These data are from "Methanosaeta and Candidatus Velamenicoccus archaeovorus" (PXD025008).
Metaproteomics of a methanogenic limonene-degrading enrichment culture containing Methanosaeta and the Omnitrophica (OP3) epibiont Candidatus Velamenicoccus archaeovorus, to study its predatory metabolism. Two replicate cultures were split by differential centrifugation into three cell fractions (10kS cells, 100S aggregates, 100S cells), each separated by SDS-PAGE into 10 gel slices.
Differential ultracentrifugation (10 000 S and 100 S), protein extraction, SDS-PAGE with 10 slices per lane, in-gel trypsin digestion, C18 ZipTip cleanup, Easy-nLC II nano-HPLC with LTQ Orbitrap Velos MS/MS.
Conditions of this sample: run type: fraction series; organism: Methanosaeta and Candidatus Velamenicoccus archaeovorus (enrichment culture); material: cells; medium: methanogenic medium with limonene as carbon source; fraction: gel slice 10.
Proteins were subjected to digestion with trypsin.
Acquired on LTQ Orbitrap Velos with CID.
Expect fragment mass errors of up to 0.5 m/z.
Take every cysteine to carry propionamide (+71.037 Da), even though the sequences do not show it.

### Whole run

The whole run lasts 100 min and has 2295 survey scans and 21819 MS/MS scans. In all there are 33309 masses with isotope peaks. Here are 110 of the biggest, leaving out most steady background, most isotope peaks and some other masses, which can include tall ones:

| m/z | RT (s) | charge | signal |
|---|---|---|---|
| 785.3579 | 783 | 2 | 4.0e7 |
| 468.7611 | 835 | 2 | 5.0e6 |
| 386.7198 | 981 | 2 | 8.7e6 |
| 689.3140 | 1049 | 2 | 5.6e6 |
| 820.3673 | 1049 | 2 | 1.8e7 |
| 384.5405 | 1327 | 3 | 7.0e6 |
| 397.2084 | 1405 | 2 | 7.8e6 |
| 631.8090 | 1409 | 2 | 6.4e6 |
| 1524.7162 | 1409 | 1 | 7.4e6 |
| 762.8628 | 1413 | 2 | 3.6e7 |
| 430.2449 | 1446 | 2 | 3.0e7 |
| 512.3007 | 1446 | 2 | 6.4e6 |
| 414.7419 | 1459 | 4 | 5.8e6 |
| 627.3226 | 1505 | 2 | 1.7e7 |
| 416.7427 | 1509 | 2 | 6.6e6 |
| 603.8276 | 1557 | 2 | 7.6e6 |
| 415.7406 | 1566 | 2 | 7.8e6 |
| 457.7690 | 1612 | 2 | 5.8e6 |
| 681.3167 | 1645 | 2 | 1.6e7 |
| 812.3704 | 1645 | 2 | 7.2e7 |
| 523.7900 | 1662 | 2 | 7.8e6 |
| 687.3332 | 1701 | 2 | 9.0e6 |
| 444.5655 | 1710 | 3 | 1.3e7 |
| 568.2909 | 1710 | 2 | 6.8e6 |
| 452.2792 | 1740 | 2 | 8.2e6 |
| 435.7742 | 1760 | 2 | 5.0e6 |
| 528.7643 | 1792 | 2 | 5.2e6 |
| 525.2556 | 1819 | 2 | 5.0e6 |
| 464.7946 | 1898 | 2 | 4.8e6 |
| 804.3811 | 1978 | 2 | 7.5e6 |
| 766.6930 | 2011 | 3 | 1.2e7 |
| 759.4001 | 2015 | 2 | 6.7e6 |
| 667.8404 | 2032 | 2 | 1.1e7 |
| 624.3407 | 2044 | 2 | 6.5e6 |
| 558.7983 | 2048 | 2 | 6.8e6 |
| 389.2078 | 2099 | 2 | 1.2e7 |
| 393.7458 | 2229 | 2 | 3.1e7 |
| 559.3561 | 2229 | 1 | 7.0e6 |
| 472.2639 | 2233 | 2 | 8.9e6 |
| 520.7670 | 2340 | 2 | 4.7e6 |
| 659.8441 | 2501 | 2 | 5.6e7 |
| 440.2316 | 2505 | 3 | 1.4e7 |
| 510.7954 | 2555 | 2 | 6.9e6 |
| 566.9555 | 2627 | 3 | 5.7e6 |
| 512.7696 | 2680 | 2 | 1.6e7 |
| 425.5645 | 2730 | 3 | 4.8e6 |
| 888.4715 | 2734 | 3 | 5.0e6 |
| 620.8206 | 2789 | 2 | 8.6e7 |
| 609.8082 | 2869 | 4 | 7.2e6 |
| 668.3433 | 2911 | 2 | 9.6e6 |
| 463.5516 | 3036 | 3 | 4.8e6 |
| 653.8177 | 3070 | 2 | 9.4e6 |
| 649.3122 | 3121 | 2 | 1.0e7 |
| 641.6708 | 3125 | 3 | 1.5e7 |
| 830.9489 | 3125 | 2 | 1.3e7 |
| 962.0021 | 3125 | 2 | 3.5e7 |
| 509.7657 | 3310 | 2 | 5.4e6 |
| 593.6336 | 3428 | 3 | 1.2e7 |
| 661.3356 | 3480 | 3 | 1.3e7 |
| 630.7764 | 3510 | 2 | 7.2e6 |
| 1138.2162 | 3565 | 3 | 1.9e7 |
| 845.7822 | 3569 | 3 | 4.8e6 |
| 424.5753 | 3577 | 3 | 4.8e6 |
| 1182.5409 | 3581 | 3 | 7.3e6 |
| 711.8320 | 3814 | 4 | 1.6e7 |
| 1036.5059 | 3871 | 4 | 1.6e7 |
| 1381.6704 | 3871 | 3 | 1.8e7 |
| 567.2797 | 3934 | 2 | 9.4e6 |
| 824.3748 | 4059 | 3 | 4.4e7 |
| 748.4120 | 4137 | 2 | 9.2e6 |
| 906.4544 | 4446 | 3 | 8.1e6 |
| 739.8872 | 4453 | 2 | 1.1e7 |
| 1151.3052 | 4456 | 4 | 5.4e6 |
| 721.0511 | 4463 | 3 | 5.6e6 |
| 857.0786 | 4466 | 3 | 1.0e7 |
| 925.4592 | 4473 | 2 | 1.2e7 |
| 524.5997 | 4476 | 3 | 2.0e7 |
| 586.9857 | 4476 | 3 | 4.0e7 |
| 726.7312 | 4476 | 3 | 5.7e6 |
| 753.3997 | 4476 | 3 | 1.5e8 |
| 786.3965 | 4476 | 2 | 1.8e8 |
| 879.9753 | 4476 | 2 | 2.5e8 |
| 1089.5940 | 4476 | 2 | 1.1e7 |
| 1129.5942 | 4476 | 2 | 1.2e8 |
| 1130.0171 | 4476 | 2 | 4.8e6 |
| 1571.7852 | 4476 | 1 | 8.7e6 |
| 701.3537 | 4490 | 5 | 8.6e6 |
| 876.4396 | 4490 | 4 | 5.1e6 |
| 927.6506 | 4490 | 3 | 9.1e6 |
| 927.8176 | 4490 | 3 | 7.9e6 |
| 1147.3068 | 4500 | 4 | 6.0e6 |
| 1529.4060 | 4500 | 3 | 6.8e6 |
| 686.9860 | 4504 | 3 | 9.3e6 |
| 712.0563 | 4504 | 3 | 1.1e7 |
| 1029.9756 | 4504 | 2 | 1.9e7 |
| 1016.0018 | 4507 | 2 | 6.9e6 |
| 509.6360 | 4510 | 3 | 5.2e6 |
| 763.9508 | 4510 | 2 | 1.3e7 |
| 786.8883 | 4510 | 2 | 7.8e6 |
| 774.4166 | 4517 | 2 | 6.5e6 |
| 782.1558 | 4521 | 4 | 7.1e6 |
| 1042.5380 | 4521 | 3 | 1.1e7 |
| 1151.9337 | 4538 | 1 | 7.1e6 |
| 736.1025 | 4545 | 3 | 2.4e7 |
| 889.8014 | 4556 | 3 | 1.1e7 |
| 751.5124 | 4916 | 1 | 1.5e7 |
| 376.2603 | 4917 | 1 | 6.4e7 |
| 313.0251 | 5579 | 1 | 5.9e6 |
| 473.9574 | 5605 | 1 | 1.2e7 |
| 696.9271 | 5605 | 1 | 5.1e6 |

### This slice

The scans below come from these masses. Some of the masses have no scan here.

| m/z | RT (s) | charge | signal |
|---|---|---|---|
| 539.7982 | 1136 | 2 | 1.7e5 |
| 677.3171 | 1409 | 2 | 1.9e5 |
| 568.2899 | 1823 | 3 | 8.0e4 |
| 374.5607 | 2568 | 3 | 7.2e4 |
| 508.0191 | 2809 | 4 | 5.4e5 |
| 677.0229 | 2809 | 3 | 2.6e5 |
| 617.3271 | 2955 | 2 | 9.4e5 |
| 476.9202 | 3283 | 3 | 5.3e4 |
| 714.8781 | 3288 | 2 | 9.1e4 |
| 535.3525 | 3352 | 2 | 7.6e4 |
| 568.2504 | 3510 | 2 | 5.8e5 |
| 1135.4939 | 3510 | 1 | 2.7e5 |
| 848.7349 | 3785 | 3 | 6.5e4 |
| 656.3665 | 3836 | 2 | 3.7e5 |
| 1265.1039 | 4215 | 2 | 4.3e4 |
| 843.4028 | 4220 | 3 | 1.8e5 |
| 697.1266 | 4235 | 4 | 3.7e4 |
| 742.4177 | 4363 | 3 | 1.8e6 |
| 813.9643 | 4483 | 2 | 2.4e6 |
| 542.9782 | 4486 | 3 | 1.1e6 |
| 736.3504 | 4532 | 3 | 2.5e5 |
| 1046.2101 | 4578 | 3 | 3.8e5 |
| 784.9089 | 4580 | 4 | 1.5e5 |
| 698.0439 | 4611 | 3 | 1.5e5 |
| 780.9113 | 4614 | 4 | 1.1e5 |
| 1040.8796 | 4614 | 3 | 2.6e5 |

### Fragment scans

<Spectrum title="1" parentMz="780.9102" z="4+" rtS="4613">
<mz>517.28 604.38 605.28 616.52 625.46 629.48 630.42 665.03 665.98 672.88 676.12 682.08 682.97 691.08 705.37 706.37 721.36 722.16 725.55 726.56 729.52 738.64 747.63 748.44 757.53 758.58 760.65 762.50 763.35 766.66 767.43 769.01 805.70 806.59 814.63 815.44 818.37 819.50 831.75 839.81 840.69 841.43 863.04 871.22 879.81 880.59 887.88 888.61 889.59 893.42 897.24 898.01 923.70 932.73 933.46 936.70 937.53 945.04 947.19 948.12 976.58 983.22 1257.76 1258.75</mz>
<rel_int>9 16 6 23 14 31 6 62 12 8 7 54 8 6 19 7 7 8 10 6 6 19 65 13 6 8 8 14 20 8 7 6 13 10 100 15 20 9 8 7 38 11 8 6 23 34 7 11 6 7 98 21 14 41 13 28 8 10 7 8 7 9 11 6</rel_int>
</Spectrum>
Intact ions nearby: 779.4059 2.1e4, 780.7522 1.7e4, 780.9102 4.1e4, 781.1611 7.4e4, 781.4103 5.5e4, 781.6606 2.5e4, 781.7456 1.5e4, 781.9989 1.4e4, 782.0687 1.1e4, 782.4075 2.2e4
What it could be:
1) RIFSSTDLESLLMGELAPLASAITSDINR | 0.90
Ions assigned: {"517.28": "y4", "604.38": "y5", "605.28": "y5 13C", "625.46": "b11 2+", "629.48": "y12 2+", "665.03": "y13 2+", "682.08": "b12 2+", "705.37": "y6", "706.37": "y6 13C", "721.36": "y14 2+", "747.63": "b13 2+", "814.63": "y16 2+", "818.37": "y7", "819.50": "y7 13C", "840.69": "b15 2+", "879.81": "y17 2+", "897.24": "b16 2+", "923.70": "b17-H2O 2+", "932.73": "b17 2+", "936.70": "y18 2+", "976.58": "y9", "1257.76": "y12", "1258.75": "y12 13C"}

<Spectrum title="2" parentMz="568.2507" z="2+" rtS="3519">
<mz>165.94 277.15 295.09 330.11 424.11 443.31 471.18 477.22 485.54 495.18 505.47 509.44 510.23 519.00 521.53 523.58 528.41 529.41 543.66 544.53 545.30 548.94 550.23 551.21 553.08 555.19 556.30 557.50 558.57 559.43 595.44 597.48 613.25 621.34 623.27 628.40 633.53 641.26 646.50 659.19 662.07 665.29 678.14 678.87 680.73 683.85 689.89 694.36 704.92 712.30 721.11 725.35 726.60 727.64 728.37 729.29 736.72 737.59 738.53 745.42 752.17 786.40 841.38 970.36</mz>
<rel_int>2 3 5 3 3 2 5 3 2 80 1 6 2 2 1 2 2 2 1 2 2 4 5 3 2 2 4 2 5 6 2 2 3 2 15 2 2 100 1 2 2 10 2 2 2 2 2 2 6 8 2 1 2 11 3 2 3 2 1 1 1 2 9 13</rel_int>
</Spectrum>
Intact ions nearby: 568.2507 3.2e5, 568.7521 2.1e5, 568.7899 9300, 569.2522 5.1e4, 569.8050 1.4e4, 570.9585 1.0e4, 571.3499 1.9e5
What it could be:
1) SYGYGIAEEF | 0.99
Ions assigned: {"277.15": "y2-H2O", "295.09": "y2", "424.11": "y3", "471.18": "b4", "477.22": "y4-H2O", "495.18": "y4", "613.25": "a6", "623.27": "b6-H2O", "641.26": "b6", "665.29": "y6", "694.36": "b7-H2O", "712.30": "b7", "841.38": "b8", "970.36": "b9"}

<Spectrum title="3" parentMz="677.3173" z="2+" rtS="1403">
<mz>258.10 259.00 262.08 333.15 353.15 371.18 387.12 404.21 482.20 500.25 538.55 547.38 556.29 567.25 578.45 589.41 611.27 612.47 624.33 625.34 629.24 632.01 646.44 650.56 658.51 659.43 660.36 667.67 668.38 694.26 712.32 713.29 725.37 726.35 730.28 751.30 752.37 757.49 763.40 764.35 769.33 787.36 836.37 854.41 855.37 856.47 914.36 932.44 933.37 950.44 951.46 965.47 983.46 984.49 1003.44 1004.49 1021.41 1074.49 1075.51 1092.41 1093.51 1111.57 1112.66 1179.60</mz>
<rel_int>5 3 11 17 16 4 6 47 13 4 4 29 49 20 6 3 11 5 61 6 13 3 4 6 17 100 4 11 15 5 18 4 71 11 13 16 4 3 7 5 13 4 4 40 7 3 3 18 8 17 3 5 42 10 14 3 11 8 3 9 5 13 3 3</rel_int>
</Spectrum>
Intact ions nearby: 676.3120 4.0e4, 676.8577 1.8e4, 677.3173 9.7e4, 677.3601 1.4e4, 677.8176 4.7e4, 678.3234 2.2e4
What it could be:
1) EIQEETGYAASR | 0.99
Ions assigned: {"262.08": "y2", "333.15": "y3", "353.15": "b3-H2O", "371.18": "b3", "387.12": "y4-NH3", "404.21": "y4", "482.20": "b4-H2O", "500.25": "b4", "547.38": "y10-H2O 2+", "556.29": "y10 2+", "567.25": "y5", "611.27": "b5-H2O", "612.47": "b5-H2O 13C", "624.33": "y6", "625.34": "y6 13C", "629.24": "b5", "668.38": "precursor-H2O 2+", "712.32": "b6-H2O", "725.37": "y7", "726.35": "y7 13C", "730.28": "b6", "769.33": "b7-H2O", "787.36": "b7", "836.37": "y8-H2O", "854.41": "y8", "855.37": "y8 13C", "932.44": "b8-H2O", "950.44": "b8", "951.46": "b8 13C", "965.47": "y9-H2O", "983.46": "y9", "984.49": "y9 13C", "1003.44": "b9-H2O", "1021.41": "b9", "1074.49": "b10-H2O", "1092.41": "b10", "1111.57": "y10", "1112.66": "y10 13C", "1179.60": "b11"}

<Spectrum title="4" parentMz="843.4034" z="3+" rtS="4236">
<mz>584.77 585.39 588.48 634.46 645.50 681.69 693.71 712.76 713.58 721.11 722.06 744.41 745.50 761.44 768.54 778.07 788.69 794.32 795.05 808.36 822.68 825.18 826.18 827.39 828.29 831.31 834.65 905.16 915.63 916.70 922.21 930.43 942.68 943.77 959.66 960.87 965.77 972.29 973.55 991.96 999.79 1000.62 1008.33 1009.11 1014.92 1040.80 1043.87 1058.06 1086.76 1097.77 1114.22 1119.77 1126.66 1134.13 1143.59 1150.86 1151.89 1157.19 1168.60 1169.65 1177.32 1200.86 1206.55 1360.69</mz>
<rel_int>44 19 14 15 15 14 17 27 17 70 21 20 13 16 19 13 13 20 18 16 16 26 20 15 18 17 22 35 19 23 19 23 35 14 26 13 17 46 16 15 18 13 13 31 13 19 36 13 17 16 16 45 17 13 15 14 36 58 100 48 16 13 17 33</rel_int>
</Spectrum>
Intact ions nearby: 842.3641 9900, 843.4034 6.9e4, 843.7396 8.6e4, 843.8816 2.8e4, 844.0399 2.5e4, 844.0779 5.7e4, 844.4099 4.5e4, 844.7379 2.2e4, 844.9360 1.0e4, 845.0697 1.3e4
What it could be:
1) STQDNVSLEMVGVPENEIFTYR | 0.90
Ions assigned: {"584.77": "y9 2+", "634.46": "y10 2+", "645.50": "b6", "712.76": "y12 2+", "778.07": "y13 2+", "828.29": "y6 or b8-NH3", "915.63": "b17 2+", "942.68": "y16 2+ or y7", "972.29": "b18 2+", "991.96": "y17 2+", "1168.60": "y9", "1169.65": "y9 13C", "1360.69": "b13"}

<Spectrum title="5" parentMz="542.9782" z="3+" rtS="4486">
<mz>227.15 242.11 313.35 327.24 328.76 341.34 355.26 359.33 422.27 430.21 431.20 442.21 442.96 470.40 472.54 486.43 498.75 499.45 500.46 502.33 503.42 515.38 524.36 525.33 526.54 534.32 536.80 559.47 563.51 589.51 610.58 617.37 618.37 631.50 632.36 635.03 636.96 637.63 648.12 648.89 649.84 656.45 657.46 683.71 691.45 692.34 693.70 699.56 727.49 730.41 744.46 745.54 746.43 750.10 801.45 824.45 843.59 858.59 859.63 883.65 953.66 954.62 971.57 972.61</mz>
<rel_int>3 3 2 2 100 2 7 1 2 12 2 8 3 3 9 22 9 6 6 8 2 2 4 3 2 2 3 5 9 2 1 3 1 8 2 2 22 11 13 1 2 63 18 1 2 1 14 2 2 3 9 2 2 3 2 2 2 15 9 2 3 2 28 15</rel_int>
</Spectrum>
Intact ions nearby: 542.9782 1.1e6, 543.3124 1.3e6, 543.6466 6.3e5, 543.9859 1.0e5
What it could be:
1) GAILFELGGIPEALAR | 0.99
Ions assigned: {"242.11": "b3", "328.76": "y6 2+", "355.26": "b4", "430.21": "y4 or b9 2+", "442.21": "y9 2+", "486.43": "b10 2+", "498.75": "y10 2+", "502.33": "b5", "503.42": "b5 13C", "559.47": "y5", "563.51": "y11 2+", "631.50": "b6", "632.36": "b6 13C", "635.03": "b13 2+", "636.96": "y12 2+", "656.45": "y6", "657.46": "y6 13C", "693.70": "y13 2+", "744.46": "b7", "745.54": "b7 13C", "750.10": "y14 2+", "801.45": "b8", "858.59": "b9", "859.63": "b9 13C", "953.66": "b10-H2O", "954.62": "b10-H2O 13C", "971.57": "b10", "972.61": "b10 13C"}

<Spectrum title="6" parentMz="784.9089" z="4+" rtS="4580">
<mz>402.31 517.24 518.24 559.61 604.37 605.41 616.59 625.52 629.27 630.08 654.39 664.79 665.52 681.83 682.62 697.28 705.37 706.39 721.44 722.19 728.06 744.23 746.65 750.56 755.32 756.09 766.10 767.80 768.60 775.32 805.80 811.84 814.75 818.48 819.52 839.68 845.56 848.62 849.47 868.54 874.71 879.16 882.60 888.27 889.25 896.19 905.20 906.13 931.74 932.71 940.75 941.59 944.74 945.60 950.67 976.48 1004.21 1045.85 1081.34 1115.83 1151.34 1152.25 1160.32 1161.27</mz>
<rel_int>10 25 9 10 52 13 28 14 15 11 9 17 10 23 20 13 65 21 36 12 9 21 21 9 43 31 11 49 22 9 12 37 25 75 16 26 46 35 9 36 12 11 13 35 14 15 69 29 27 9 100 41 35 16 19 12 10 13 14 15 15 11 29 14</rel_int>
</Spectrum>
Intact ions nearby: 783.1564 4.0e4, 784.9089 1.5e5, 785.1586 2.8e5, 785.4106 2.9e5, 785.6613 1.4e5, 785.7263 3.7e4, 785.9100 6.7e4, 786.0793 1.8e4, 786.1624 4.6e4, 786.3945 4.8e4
Against scan 1, the neutral mass is about 15.99 Da heavier. Shared peaks include scan 1's b11 2+, y4, y5, y6, y7, y9, y14 2+ and y16 2+. Moved by the same mass, divided by the ion's charge: scan 1's b13 2+ to 755.32, b15 2+ to 848.62, b16 2+ to 905.20, b17 2+ to 940.75, y17 2+ to 888.27.
What it could be:
1) RIFSSTDLESLLM(+15.99)GELAPLASAITSDINR | 0.99
Ions assigned: {"402.31": "y3", "517.24": "y4", "518.24": "y4 13C", "604.37": "y5", "605.41": "y5 13C", "625.52": "b11 2+", "705.37": "y6", "706.39": "y6 13C", "721.44": "y14 2+", "755.32": "b13 2+", "814.75": "y16 2+", "818.48": "y7", "819.52": "y7 13C", "848.62": "b15 2+", "888.27": "y17 2+", "905.20": "b16 2+", "940.75": "b17 2+", "944.74": "y18 2+", "976.48": "y9", "1045.85": "b19 2+", "1081.34": "b20 2+", "1160.32": "b22 2+"}

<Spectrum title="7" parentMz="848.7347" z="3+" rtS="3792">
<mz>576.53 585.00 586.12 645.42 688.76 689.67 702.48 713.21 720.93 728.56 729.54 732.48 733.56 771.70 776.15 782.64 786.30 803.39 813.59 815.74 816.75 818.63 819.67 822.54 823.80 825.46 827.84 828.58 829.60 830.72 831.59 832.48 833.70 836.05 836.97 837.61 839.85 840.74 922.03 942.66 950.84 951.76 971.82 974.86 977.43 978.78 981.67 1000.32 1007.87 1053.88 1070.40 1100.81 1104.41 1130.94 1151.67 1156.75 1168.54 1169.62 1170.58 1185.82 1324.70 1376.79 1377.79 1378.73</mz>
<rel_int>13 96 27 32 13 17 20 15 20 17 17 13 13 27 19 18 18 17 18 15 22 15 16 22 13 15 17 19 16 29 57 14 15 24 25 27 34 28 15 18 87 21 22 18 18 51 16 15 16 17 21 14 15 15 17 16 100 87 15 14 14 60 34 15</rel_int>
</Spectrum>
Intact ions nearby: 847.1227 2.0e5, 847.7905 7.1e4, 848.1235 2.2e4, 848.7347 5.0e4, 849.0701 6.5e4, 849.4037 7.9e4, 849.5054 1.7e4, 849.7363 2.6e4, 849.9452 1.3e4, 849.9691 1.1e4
Relative to scan 4, the neutral mass is about 15.99 Da heavier. The peaks in common include scan 4's b6, y9 and y9 2+. Moved by the same mass, divided by the ion's charge: that scan's b13 to 1376.79, y17 2+ to 1000.32.
What it could be:
1) STQDNVSLEM(+15.99)VGVPENEIFTYR | 0.90
Ions assigned: {"585.00": "y9 2+", "645.42": "b6", "732.48": "b7", "828.58": "y6", "942.66": "y7", "950.84": "y16 2+", "1000.32": "y17 2+", "1104.41": "b20 2+ or b10-NH3", "1168.54": "y9", "1169.62": "y9 13C", "1185.82": "b21 2+", "1324.70": "y11", "1376.79": "b13", "1377.79": "b13 13C"}

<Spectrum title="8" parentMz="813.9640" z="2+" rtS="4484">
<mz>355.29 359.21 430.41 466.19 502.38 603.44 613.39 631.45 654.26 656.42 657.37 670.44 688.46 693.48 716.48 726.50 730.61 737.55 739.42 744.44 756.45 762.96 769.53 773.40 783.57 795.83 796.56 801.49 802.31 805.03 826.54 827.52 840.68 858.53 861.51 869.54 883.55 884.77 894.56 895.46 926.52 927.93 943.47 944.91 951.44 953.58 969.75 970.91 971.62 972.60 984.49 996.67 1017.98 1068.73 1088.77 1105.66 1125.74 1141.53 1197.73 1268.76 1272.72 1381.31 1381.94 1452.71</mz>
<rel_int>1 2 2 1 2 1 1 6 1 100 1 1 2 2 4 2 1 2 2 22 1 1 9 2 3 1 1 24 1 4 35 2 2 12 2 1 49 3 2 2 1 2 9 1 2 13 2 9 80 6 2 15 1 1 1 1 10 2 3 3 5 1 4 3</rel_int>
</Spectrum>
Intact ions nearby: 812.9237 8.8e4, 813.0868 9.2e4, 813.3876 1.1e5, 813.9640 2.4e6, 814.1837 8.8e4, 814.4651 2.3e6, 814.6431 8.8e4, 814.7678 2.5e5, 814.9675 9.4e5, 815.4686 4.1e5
The same neutral mass as scan 5, in a different charge state and at about the same time. Recurring here: scan 5's b6, b7, b8, b9, b10, y6 and y13 2+.
What it could be:
1) GAILFELGGIPEALAR | 0.99
Ions assigned: {"631.45": "b6", "656.42": "y6", "657.37": "y6 13C", "693.48": "y13 2+", "716.48": "a7", "726.50": "b7-H2O", "744.44": "b7", "769.53": "y7", "783.57": "b8-H2O", "801.49": "b8", "802.31": "b8 13C", "805.03": "precursor-H2O 2+", "826.54": "y8", "827.52": "y8 13C", "858.53": "b9", "883.55": "y9", "953.58": "b10-H2O", "971.62": "b10", "972.60": "b10 13C", "996.67": "y10", "1125.74": "y11", "1197.73": "b12", "1268.76": "b13", "1272.72": "y12", "1381.94": "b14"}

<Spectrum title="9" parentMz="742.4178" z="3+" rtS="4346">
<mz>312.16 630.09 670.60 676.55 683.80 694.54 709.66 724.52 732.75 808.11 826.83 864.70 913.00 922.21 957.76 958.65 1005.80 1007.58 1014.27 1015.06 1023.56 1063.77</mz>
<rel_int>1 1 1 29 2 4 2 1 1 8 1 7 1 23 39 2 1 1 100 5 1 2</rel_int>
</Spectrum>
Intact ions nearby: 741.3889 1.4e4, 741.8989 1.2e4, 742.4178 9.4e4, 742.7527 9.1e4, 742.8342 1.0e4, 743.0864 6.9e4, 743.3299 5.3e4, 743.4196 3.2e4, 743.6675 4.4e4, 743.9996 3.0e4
What it could be: none found

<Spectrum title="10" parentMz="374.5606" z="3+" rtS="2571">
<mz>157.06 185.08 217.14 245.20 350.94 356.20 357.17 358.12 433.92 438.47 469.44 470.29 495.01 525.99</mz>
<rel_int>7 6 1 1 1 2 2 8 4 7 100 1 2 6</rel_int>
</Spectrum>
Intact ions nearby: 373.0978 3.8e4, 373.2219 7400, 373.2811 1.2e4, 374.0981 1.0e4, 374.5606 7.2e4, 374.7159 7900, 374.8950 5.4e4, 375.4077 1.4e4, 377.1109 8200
What it could be:
1) ALALEQLVHK | 0.90
Ions assigned: {"157.06": "a2", "185.08": "b2", "433.92": "y7 2+", "469.44": "y8 2+", "525.99": "y9 2+"}

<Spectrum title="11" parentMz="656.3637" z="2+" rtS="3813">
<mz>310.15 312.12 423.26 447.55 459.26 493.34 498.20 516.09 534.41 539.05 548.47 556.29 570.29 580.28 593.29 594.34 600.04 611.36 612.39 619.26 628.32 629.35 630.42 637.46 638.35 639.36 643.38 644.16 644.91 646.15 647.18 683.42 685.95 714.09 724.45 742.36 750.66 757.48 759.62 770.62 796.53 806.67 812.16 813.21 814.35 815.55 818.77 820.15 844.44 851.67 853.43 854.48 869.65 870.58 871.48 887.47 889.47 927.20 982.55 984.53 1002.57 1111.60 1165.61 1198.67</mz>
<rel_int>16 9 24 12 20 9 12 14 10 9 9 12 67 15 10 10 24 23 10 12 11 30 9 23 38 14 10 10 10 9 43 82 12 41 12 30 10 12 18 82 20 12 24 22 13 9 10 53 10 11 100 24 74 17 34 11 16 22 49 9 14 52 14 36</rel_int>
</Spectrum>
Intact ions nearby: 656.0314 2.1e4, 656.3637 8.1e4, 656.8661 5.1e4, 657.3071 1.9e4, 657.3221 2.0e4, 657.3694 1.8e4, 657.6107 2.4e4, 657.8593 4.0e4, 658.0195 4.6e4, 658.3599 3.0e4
What it could be:
1) ISEEGILFLYK | 0.99
Ions assigned: {"310.15": "y2", "312.12": "b3-H2O", "423.26": "y3", "459.26": "b4", "498.20": "b5-H2O", "556.29": "y9 2+", "570.29": "y4", "600.04": "y10 2+", "611.36": "b6-H2O", "612.39": "b6-H2O 13C", "629.35": "b6", "630.42": "b6 13C", "647.18": "precursor-H2O 2+", "683.42": "y5", "724.45": "b7-H2O", "742.36": "b7", "796.53": "y6", "853.43": "y7", "854.48": "y7 13C", "871.48": "b8-H2O", "889.47": "b8", "982.55": "y8", "984.53": "b9-H2O", "1002.57": "b9", "1111.60": "y9", "1165.61": "b10", "1198.67": "y10"}

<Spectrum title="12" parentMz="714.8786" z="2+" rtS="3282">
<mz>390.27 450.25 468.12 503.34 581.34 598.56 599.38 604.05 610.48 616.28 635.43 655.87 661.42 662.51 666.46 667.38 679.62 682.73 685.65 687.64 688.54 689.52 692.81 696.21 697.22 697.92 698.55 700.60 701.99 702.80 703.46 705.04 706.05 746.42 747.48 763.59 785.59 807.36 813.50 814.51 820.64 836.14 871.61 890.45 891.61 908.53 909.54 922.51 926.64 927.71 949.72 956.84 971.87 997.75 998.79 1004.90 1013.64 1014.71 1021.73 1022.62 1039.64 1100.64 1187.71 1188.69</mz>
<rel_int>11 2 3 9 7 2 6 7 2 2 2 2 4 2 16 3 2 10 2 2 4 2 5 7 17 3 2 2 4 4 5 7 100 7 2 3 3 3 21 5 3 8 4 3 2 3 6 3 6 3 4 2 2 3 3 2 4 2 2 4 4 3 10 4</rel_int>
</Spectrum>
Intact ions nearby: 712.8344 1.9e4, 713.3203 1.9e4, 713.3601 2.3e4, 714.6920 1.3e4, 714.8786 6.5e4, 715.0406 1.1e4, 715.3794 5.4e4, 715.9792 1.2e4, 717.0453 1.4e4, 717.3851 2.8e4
What it could be:
1) QLSSSLFYLSQR | 0.99
Ions assigned: {"390.27": "y3", "503.34": "b5 or y4", "599.38": "b6-NH3", "666.46": "y5", "667.38": "y5 13C", "706.05": "precursor-H2O 2+", "746.42": "b7-NH3", "747.48": "b7-NH3 13C", "763.59": "b7", "813.50": "y6", "814.51": "y6 13C", "1013.64": "y8", "1014.71": "y8 13C", "1022.62": "b9-NH3", "1039.64": "b9", "1100.64": "y9", "1187.71": "y10", "1188.69": "y10 13C"}

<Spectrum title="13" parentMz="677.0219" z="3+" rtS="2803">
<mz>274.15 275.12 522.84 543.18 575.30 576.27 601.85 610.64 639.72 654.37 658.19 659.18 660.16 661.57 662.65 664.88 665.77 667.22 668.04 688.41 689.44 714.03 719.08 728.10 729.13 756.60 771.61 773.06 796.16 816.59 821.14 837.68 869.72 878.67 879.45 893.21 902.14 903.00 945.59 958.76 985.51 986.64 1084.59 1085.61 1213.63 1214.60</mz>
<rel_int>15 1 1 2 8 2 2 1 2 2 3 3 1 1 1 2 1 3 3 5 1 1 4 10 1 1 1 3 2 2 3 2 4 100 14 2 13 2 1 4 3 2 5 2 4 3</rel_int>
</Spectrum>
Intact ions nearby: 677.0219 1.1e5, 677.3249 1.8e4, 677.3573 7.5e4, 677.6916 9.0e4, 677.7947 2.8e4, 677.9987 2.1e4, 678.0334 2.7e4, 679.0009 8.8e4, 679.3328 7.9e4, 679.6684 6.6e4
What it could be:
1) ILEESRQEVEKLGEDVR | 0.99
Ions assigned: {"274.15": "y2", "575.30": "y5", "576.27": "y5 13C", "688.41": "y6", "689.44": "y6 13C", "719.08": "b12-H2O 2+", "728.10": "b12 2+", "773.06": "y13 2+", "816.59": "y7", "821.14": "b14 2+", "837.68": "y14 2+", "878.67": "b15 2+", "902.14": "y15 2+", "945.59": "y8", "958.76": "y16 2+", "985.51": "b8", "986.64": "b8 13C", "1084.59": "b9", "1085.61": "b9 13C", "1213.63": "b10", "1214.60": "b10 13C"}

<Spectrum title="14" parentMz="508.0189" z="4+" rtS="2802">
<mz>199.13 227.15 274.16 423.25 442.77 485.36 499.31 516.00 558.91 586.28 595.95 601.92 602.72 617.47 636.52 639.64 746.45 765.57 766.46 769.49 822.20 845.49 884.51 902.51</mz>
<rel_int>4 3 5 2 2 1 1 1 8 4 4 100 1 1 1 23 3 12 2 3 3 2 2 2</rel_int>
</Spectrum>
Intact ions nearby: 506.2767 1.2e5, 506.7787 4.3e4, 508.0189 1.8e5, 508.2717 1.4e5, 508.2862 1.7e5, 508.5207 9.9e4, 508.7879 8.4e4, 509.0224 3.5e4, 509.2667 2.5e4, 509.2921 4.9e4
What it could be:
1) ILEESRQEVEKLGEDVR | 0.90
Ions assigned: {"199.13": "a2", "227.15": "b2", "274.16": "y2", "558.91": "y14 3+", "586.28": "b15 3+", "601.92": "y15 3+", "639.64": "y16 3+"}

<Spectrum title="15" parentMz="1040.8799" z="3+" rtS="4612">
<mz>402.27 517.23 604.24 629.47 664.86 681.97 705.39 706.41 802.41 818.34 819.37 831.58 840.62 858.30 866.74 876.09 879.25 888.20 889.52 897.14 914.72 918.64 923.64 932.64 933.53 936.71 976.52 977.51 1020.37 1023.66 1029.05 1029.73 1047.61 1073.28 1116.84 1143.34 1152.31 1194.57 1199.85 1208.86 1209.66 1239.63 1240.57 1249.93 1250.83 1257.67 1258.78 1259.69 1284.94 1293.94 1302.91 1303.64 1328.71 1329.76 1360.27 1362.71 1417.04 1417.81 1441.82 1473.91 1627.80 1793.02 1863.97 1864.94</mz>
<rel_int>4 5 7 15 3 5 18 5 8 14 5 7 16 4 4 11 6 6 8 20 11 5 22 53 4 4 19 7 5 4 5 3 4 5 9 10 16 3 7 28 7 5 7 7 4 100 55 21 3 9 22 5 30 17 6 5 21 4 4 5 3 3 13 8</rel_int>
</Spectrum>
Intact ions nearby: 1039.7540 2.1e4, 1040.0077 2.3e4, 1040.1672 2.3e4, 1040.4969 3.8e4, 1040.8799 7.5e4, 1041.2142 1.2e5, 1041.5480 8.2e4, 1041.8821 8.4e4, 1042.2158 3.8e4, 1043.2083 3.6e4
The same neutral mass as scan 1, at another charge and at about the same time. Recurring here: that scan's y5, y6, y7, y9, y12, y12 2+, y13 2+ and y18 2+.
What it could be:
1) RIFSSTDLESLLMGELAPLASAITSDINR | 0.99
Ions assigned: {"402.27": "y3", "517.23": "y4", "604.24": "y5", "629.47": "y12 2+", "664.86": "y13 2+", "681.97": "b12 2+", "705.39": "y6", "706.41": "y6 13C", "818.34": "y7", "819.37": "y7 13C", "831.58": "b15-H2O 2+", "840.62": "b15 2+", "889.52": "y8", "897.14": "b16 2+", "923.64": "b17-H2O 2+", "932.64": "b17 2+", "936.71": "y18 2+", "976.52": "y9", "977.51": "y9 13C", "1047.61": "y10", "1073.28": "b20 2+", "1116.84": "b21 2+", "1143.34": "b22-H2O 2+", "1152.31": "b22 2+", "1208.86": "b23 2+", "1239.63": "y12-H2O", "1240.57": "y12-NH3", "1257.67": "y12", "1258.78": "y12 13C", "1293.94": "b25-H2O 2+", "1302.91": "b25 2+", "1328.71": "y13", "1329.76": "y13 13C", "1360.27": "b26 2+", "1362.71": "b12", "1417.04": "b27 2+", "1441.82": "y14", "1627.80": "y16", "1793.02": "b16", "1863.97": "b17", "1864.94": "b17 13C"}

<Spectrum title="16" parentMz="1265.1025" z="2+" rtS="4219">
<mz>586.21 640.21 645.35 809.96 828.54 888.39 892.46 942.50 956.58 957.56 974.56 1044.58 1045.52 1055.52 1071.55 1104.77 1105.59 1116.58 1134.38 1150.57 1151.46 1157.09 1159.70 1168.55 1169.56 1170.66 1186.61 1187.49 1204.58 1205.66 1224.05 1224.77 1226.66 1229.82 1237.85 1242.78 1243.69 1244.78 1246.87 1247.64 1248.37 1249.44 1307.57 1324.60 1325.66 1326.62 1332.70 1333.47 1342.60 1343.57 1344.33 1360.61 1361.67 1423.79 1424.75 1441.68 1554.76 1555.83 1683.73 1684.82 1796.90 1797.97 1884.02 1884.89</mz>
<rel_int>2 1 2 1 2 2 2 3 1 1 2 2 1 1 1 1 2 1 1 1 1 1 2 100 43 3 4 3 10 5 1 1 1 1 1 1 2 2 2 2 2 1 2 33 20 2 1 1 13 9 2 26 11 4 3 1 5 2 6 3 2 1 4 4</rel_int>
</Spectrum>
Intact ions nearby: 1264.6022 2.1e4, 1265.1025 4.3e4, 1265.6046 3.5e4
What it could be:
1) STQDNVSLEMVGVPENEIFTYR via the M+1 peak | 0.99
Ions assigned: {"942.50": "y7", "974.56": "b9", "1071.55": "y8", "1168.55": "y9", "1169.56": "y9 13C", "1186.61": "b11-H2O", "1204.58": "b11", "1205.66": "b11 13C", "1243.69": "b12-H2O", "1244.78": "b12-H2O 13C", "1307.57": "y11-NH3", "1324.60": "y11", "1325.66": "y11 13C", "1342.60": "b13-H2O", "1360.61": "b13", "1361.67": "b13 13C", "1423.79": "y12", "1424.75": "y12 13C", "1554.76": "y13", "1555.83": "y13 13C", "1796.90": "y15", "1797.97": "y15 13C", "1884.02": "y16", "1884.89": "y16 13C"}

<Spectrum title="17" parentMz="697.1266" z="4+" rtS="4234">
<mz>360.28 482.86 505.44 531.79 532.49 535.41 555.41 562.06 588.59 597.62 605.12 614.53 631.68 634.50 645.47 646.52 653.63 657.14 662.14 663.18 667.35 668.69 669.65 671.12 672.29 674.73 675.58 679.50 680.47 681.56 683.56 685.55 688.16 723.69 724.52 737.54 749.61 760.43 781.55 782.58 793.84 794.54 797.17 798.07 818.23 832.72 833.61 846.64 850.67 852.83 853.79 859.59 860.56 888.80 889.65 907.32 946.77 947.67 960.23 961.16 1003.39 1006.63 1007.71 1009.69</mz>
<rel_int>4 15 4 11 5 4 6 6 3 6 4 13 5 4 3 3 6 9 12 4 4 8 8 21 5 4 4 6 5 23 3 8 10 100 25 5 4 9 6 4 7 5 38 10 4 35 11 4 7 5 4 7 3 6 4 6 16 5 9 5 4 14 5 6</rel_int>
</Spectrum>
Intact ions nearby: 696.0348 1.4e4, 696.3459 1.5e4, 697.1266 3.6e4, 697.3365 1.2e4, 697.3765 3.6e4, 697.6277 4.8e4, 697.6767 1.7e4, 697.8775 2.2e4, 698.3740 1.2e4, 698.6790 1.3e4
What it could be:
1) KTPDLIILDIAM(+15.99)PGM(+15.99)DGSEVAGILRK | 0.99
Ions assigned: {"482.86": "y14 3+", "531.79": "y15 3+", "671.12": "b12 2+", "723.69": "y14 2+", "781.55": "b7", "782.58": "b7 13C", "797.17": "y15 2+", "832.72": "y16 2+", "946.77": "y18 2+", "1006.63": "b19-H2O 2+", "1009.69": "b9"}

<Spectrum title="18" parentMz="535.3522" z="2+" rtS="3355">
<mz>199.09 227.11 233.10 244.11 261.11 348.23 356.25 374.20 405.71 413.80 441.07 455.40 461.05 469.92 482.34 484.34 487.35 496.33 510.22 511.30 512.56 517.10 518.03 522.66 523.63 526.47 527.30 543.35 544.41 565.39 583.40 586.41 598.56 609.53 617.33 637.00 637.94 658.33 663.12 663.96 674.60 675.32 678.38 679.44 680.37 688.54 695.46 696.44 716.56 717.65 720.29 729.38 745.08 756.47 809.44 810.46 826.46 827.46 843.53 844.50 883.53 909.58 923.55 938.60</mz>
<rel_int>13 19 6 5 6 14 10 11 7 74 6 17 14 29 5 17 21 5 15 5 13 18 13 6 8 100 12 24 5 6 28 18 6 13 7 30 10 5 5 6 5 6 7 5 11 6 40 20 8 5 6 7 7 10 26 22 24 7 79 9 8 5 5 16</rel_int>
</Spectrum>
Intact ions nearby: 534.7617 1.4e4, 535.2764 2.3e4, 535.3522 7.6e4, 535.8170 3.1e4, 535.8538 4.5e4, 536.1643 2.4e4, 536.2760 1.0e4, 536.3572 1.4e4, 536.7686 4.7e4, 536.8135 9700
What it could be:
1) LLSGLVINKL | 0.99
Ions assigned: {"199.09": "a2", "227.11": "b2", "356.25": "y3-H2O", "374.20": "y3", "469.92": "b9 2+ or y9-H2O 2+", "484.34": "b5", "487.35": "y4", "526.47": "precursor-H2O 2+", "565.39": "b6-H2O", "583.40": "b6", "586.41": "y5", "678.38": "b7-H2O", "756.47": "y7", "826.46": "y8-NH3", "827.46": "y8-NH3 13C", "843.53": "y8", "844.50": "y8 13C", "938.60": "b9"}

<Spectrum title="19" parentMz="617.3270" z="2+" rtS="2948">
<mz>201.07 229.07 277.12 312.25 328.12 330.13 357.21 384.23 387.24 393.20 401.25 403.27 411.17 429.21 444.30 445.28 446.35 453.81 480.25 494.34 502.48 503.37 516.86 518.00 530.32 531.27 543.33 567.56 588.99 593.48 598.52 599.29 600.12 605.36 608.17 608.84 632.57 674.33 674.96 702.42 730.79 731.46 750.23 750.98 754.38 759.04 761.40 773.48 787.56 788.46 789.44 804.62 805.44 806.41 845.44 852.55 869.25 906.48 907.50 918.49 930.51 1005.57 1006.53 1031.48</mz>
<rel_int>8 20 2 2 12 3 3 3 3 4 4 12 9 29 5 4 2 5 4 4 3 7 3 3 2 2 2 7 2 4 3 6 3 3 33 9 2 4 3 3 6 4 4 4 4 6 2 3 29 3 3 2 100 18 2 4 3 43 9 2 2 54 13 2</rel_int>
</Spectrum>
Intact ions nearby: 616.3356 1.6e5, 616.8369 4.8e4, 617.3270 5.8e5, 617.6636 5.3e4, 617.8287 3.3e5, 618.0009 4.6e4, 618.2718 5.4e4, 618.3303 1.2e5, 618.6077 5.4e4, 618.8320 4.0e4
What it could be:
1) VEVTPDLSFAR | 0.99
Ions assigned: {"201.07": "a2", "229.07": "b2", "328.12": "b3", "393.20": "y3", "401.25": "a4", "403.27": "y7 2+", "411.17": "b4-H2O", "429.21": "b4", "453.81": "y8 2+", "480.25": "y4", "503.37": "y9 2+", "593.48": "y5", "608.17": "precursor-H2O 2+", "754.38": "b7", "805.44": "y7", "806.41": "y7 13C", "906.48": "y8", "907.50": "y8 13C", "1005.57": "y9", "1006.53": "y9 13C"}

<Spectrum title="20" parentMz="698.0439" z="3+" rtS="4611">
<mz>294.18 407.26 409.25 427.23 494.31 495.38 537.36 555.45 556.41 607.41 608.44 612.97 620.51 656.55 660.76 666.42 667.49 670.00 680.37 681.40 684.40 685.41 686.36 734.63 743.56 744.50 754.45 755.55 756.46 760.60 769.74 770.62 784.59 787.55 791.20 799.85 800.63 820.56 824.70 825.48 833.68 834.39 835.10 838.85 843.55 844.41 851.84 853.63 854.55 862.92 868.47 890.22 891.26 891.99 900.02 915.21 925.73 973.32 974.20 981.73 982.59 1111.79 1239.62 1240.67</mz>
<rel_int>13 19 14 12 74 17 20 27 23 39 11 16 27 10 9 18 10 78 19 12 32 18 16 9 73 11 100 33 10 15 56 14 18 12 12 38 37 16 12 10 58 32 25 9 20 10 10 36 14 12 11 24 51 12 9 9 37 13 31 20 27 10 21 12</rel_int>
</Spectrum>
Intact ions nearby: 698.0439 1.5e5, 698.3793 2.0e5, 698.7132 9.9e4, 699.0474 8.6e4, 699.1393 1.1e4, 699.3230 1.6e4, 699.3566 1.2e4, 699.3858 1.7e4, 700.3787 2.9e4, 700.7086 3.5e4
What it could be:
1) ELALQEPSLEEVFLSLFK | 0.99
Ions assigned: {"294.18": "y2", "407.26": "y3", "409.25": "b4-H2O", "427.23": "b4", "494.31": "y4", "495.38": "y4 13C", "537.36": "b5-H2O", "607.41": "y5", "608.44": "y5 13C", "612.97": "y10 2+", "620.51": "b11 2+", "656.55": "y11 2+", "666.42": "b6-H2O", "670.00": "b12 2+", "684.40": "b6", "685.41": "b6 13C", "734.63": "b13-H2O 2+", "743.56": "b13 2+", "754.45": "y6", "755.55": "y6 13C", "760.60": "y13-H2O 2+", "769.74": "y13 2+", "799.85": "b14 2+", "833.68": "y14 2+", "834.39": "b15-H2O 2+", "843.55": "b15 2+", "853.63": "y7", "854.55": "y7 13C", "868.47": "b8", "890.22": "y15 2+", "891.26": "b16-H2O 2+", "900.02": "b16 2+", "925.73": "y16 2+", "982.59": "y8", "1239.62": "b11", "1240.67": "b11 13C"}

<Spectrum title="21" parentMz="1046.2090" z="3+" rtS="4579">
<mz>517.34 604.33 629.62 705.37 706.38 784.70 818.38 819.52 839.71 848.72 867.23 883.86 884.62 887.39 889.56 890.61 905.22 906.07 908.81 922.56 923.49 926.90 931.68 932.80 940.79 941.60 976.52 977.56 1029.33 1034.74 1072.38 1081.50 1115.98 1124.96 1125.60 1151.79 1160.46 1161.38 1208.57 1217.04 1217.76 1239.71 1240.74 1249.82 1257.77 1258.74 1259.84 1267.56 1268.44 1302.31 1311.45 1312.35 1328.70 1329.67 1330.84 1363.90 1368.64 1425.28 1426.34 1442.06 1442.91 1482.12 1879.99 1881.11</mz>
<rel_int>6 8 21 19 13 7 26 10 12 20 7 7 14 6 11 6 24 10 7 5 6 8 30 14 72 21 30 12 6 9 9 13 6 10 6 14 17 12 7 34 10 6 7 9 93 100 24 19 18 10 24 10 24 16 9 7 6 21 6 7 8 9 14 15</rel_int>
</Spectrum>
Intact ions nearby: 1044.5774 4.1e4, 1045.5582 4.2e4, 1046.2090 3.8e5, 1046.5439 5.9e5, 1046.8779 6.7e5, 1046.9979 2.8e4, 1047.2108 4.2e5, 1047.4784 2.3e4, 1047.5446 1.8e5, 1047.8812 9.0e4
Same neutral mass as scan 6, in a different charge state and at about the same time. The peaks in common include scan 6's b16 2+, b17 2+, b20 2+, y4, y5, y6, y7 and y9.
What it could be:
1) RIFSSTDLESLLM(+15.99)GELAPLASAITSDINR | 0.90
Ions assigned: {"517.34": "y4", "604.33": "y5", "629.62": "y12 2+", "705.37": "y6", "818.38": "y7", "819.52": "y7 13C", "848.72": "b15 2+", "889.56": "y8", "890.61": "y8 13C", "905.22": "b16 2+", "931.68": "b17-H2O 2+", "940.79": "b17 2+", "976.52": "y9", "977.56": "y9 13C", "1081.50": "b20 2+", "1124.96": "b21 2+", "1160.46": "b22 2+ or y11", "1217.04": "b23 2+", "1239.71": "y12-H2O", "1240.74": "y12-NH3", "1257.77": "y12", "1267.56": "b24 2+", "1328.70": "y13", "1329.67": "y13 13C", "1879.99": "b17", "1881.11": "b17 13C"}

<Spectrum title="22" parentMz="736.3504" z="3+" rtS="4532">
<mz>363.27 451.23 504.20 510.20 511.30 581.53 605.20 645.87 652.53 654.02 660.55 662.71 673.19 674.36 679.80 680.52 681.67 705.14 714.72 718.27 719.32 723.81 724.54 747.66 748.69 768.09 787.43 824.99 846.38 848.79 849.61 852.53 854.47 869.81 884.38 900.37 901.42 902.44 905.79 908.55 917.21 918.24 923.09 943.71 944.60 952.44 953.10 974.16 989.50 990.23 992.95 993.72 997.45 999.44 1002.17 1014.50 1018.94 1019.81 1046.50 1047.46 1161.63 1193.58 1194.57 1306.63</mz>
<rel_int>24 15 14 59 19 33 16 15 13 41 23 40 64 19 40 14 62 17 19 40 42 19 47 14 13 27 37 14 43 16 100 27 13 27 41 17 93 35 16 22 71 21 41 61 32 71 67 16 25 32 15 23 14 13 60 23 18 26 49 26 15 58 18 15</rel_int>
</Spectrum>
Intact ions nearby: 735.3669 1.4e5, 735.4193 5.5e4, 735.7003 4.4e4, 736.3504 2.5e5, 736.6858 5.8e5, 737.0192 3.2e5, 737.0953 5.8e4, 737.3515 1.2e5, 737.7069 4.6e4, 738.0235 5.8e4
What it could be:
1) GFVAEDQVAEFLNNYFTSR | 0.99
Ions assigned: {"363.27": "y3", "451.23": "y7 2+", "504.20": "b5", "510.20": "y4", "511.30": "y4 13C", "581.53": "y9 2+", "645.87": "y10 2+", "654.02": "b12 2+", "673.19": "y5", "674.36": "y5 13C", "681.67": "y11 2+", "768.09": "b14 2+", "787.43": "y6", "846.38": "b8", "849.61": "b15 2+", "852.53": "y14 2+", "901.42": "y7", "902.44": "y7 13C", "917.21": "y15 2+", "923.09": "b16 2+", "952.44": "y16 2+", "997.45": "y8-NH3", "1002.17": "y17 2+", "1014.50": "y8", "1046.50": "b10", "1047.46": "b10 13C", "1161.63": "y9", "1193.58": "b11", "1194.57": "b11 13C", "1306.63": "b12"}

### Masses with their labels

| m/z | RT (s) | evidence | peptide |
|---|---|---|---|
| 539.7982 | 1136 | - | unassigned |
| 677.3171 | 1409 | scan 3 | EIQEETGYAASR |
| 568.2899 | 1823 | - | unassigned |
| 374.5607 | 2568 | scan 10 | ALALEQLVHK |
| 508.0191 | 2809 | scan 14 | ILEESRQEVEKLGEDVR |
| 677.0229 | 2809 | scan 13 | ILEESRQEVEKLGEDVR |
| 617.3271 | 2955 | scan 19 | VEVTPDLSFAR |
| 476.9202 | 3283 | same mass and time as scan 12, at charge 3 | QLSSSLFYLSQR |
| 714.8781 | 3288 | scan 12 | QLSSSLFYLSQR |
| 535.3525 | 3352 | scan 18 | LLSGLVINKL |
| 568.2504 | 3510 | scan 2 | SYGYGIAEEF |
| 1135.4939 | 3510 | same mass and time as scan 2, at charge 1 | SYGYGIAEEF |
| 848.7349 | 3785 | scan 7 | STQDNVSLEM(+15.99)VGVPENEIFTYR |
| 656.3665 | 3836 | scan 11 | ISEEGILFLYK |
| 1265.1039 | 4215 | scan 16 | STQDNVSLEMVGVPENEIFTYR via the M+1 peak |
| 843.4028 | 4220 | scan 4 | STQDNVSLEMVGVPENEIFTYR |
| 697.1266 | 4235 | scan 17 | KTPDLIILDIAM(+15.99)PGM(+15.99)DGSEVAGILRK |
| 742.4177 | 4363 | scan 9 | unassigned |
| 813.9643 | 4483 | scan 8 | GAILFELGGIPEALAR |
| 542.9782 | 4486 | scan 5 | GAILFELGGIPEALAR |
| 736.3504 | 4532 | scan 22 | GFVAEDQVAEFLNNYFTSR |
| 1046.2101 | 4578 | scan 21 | RIFSSTDLESLLM(+15.99)GELAPLASAITSDINR |
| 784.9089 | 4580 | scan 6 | RIFSSTDLESLLM(+15.99)GELAPLASAITSDINR |
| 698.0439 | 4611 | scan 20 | ELALQEPSLEEVFLSLFK |
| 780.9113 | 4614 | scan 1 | RIFSSTDLESLLMGELAPLASAITSDINR |
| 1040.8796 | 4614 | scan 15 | RIFSSTDLESLLMGELAPLASAITSDINR |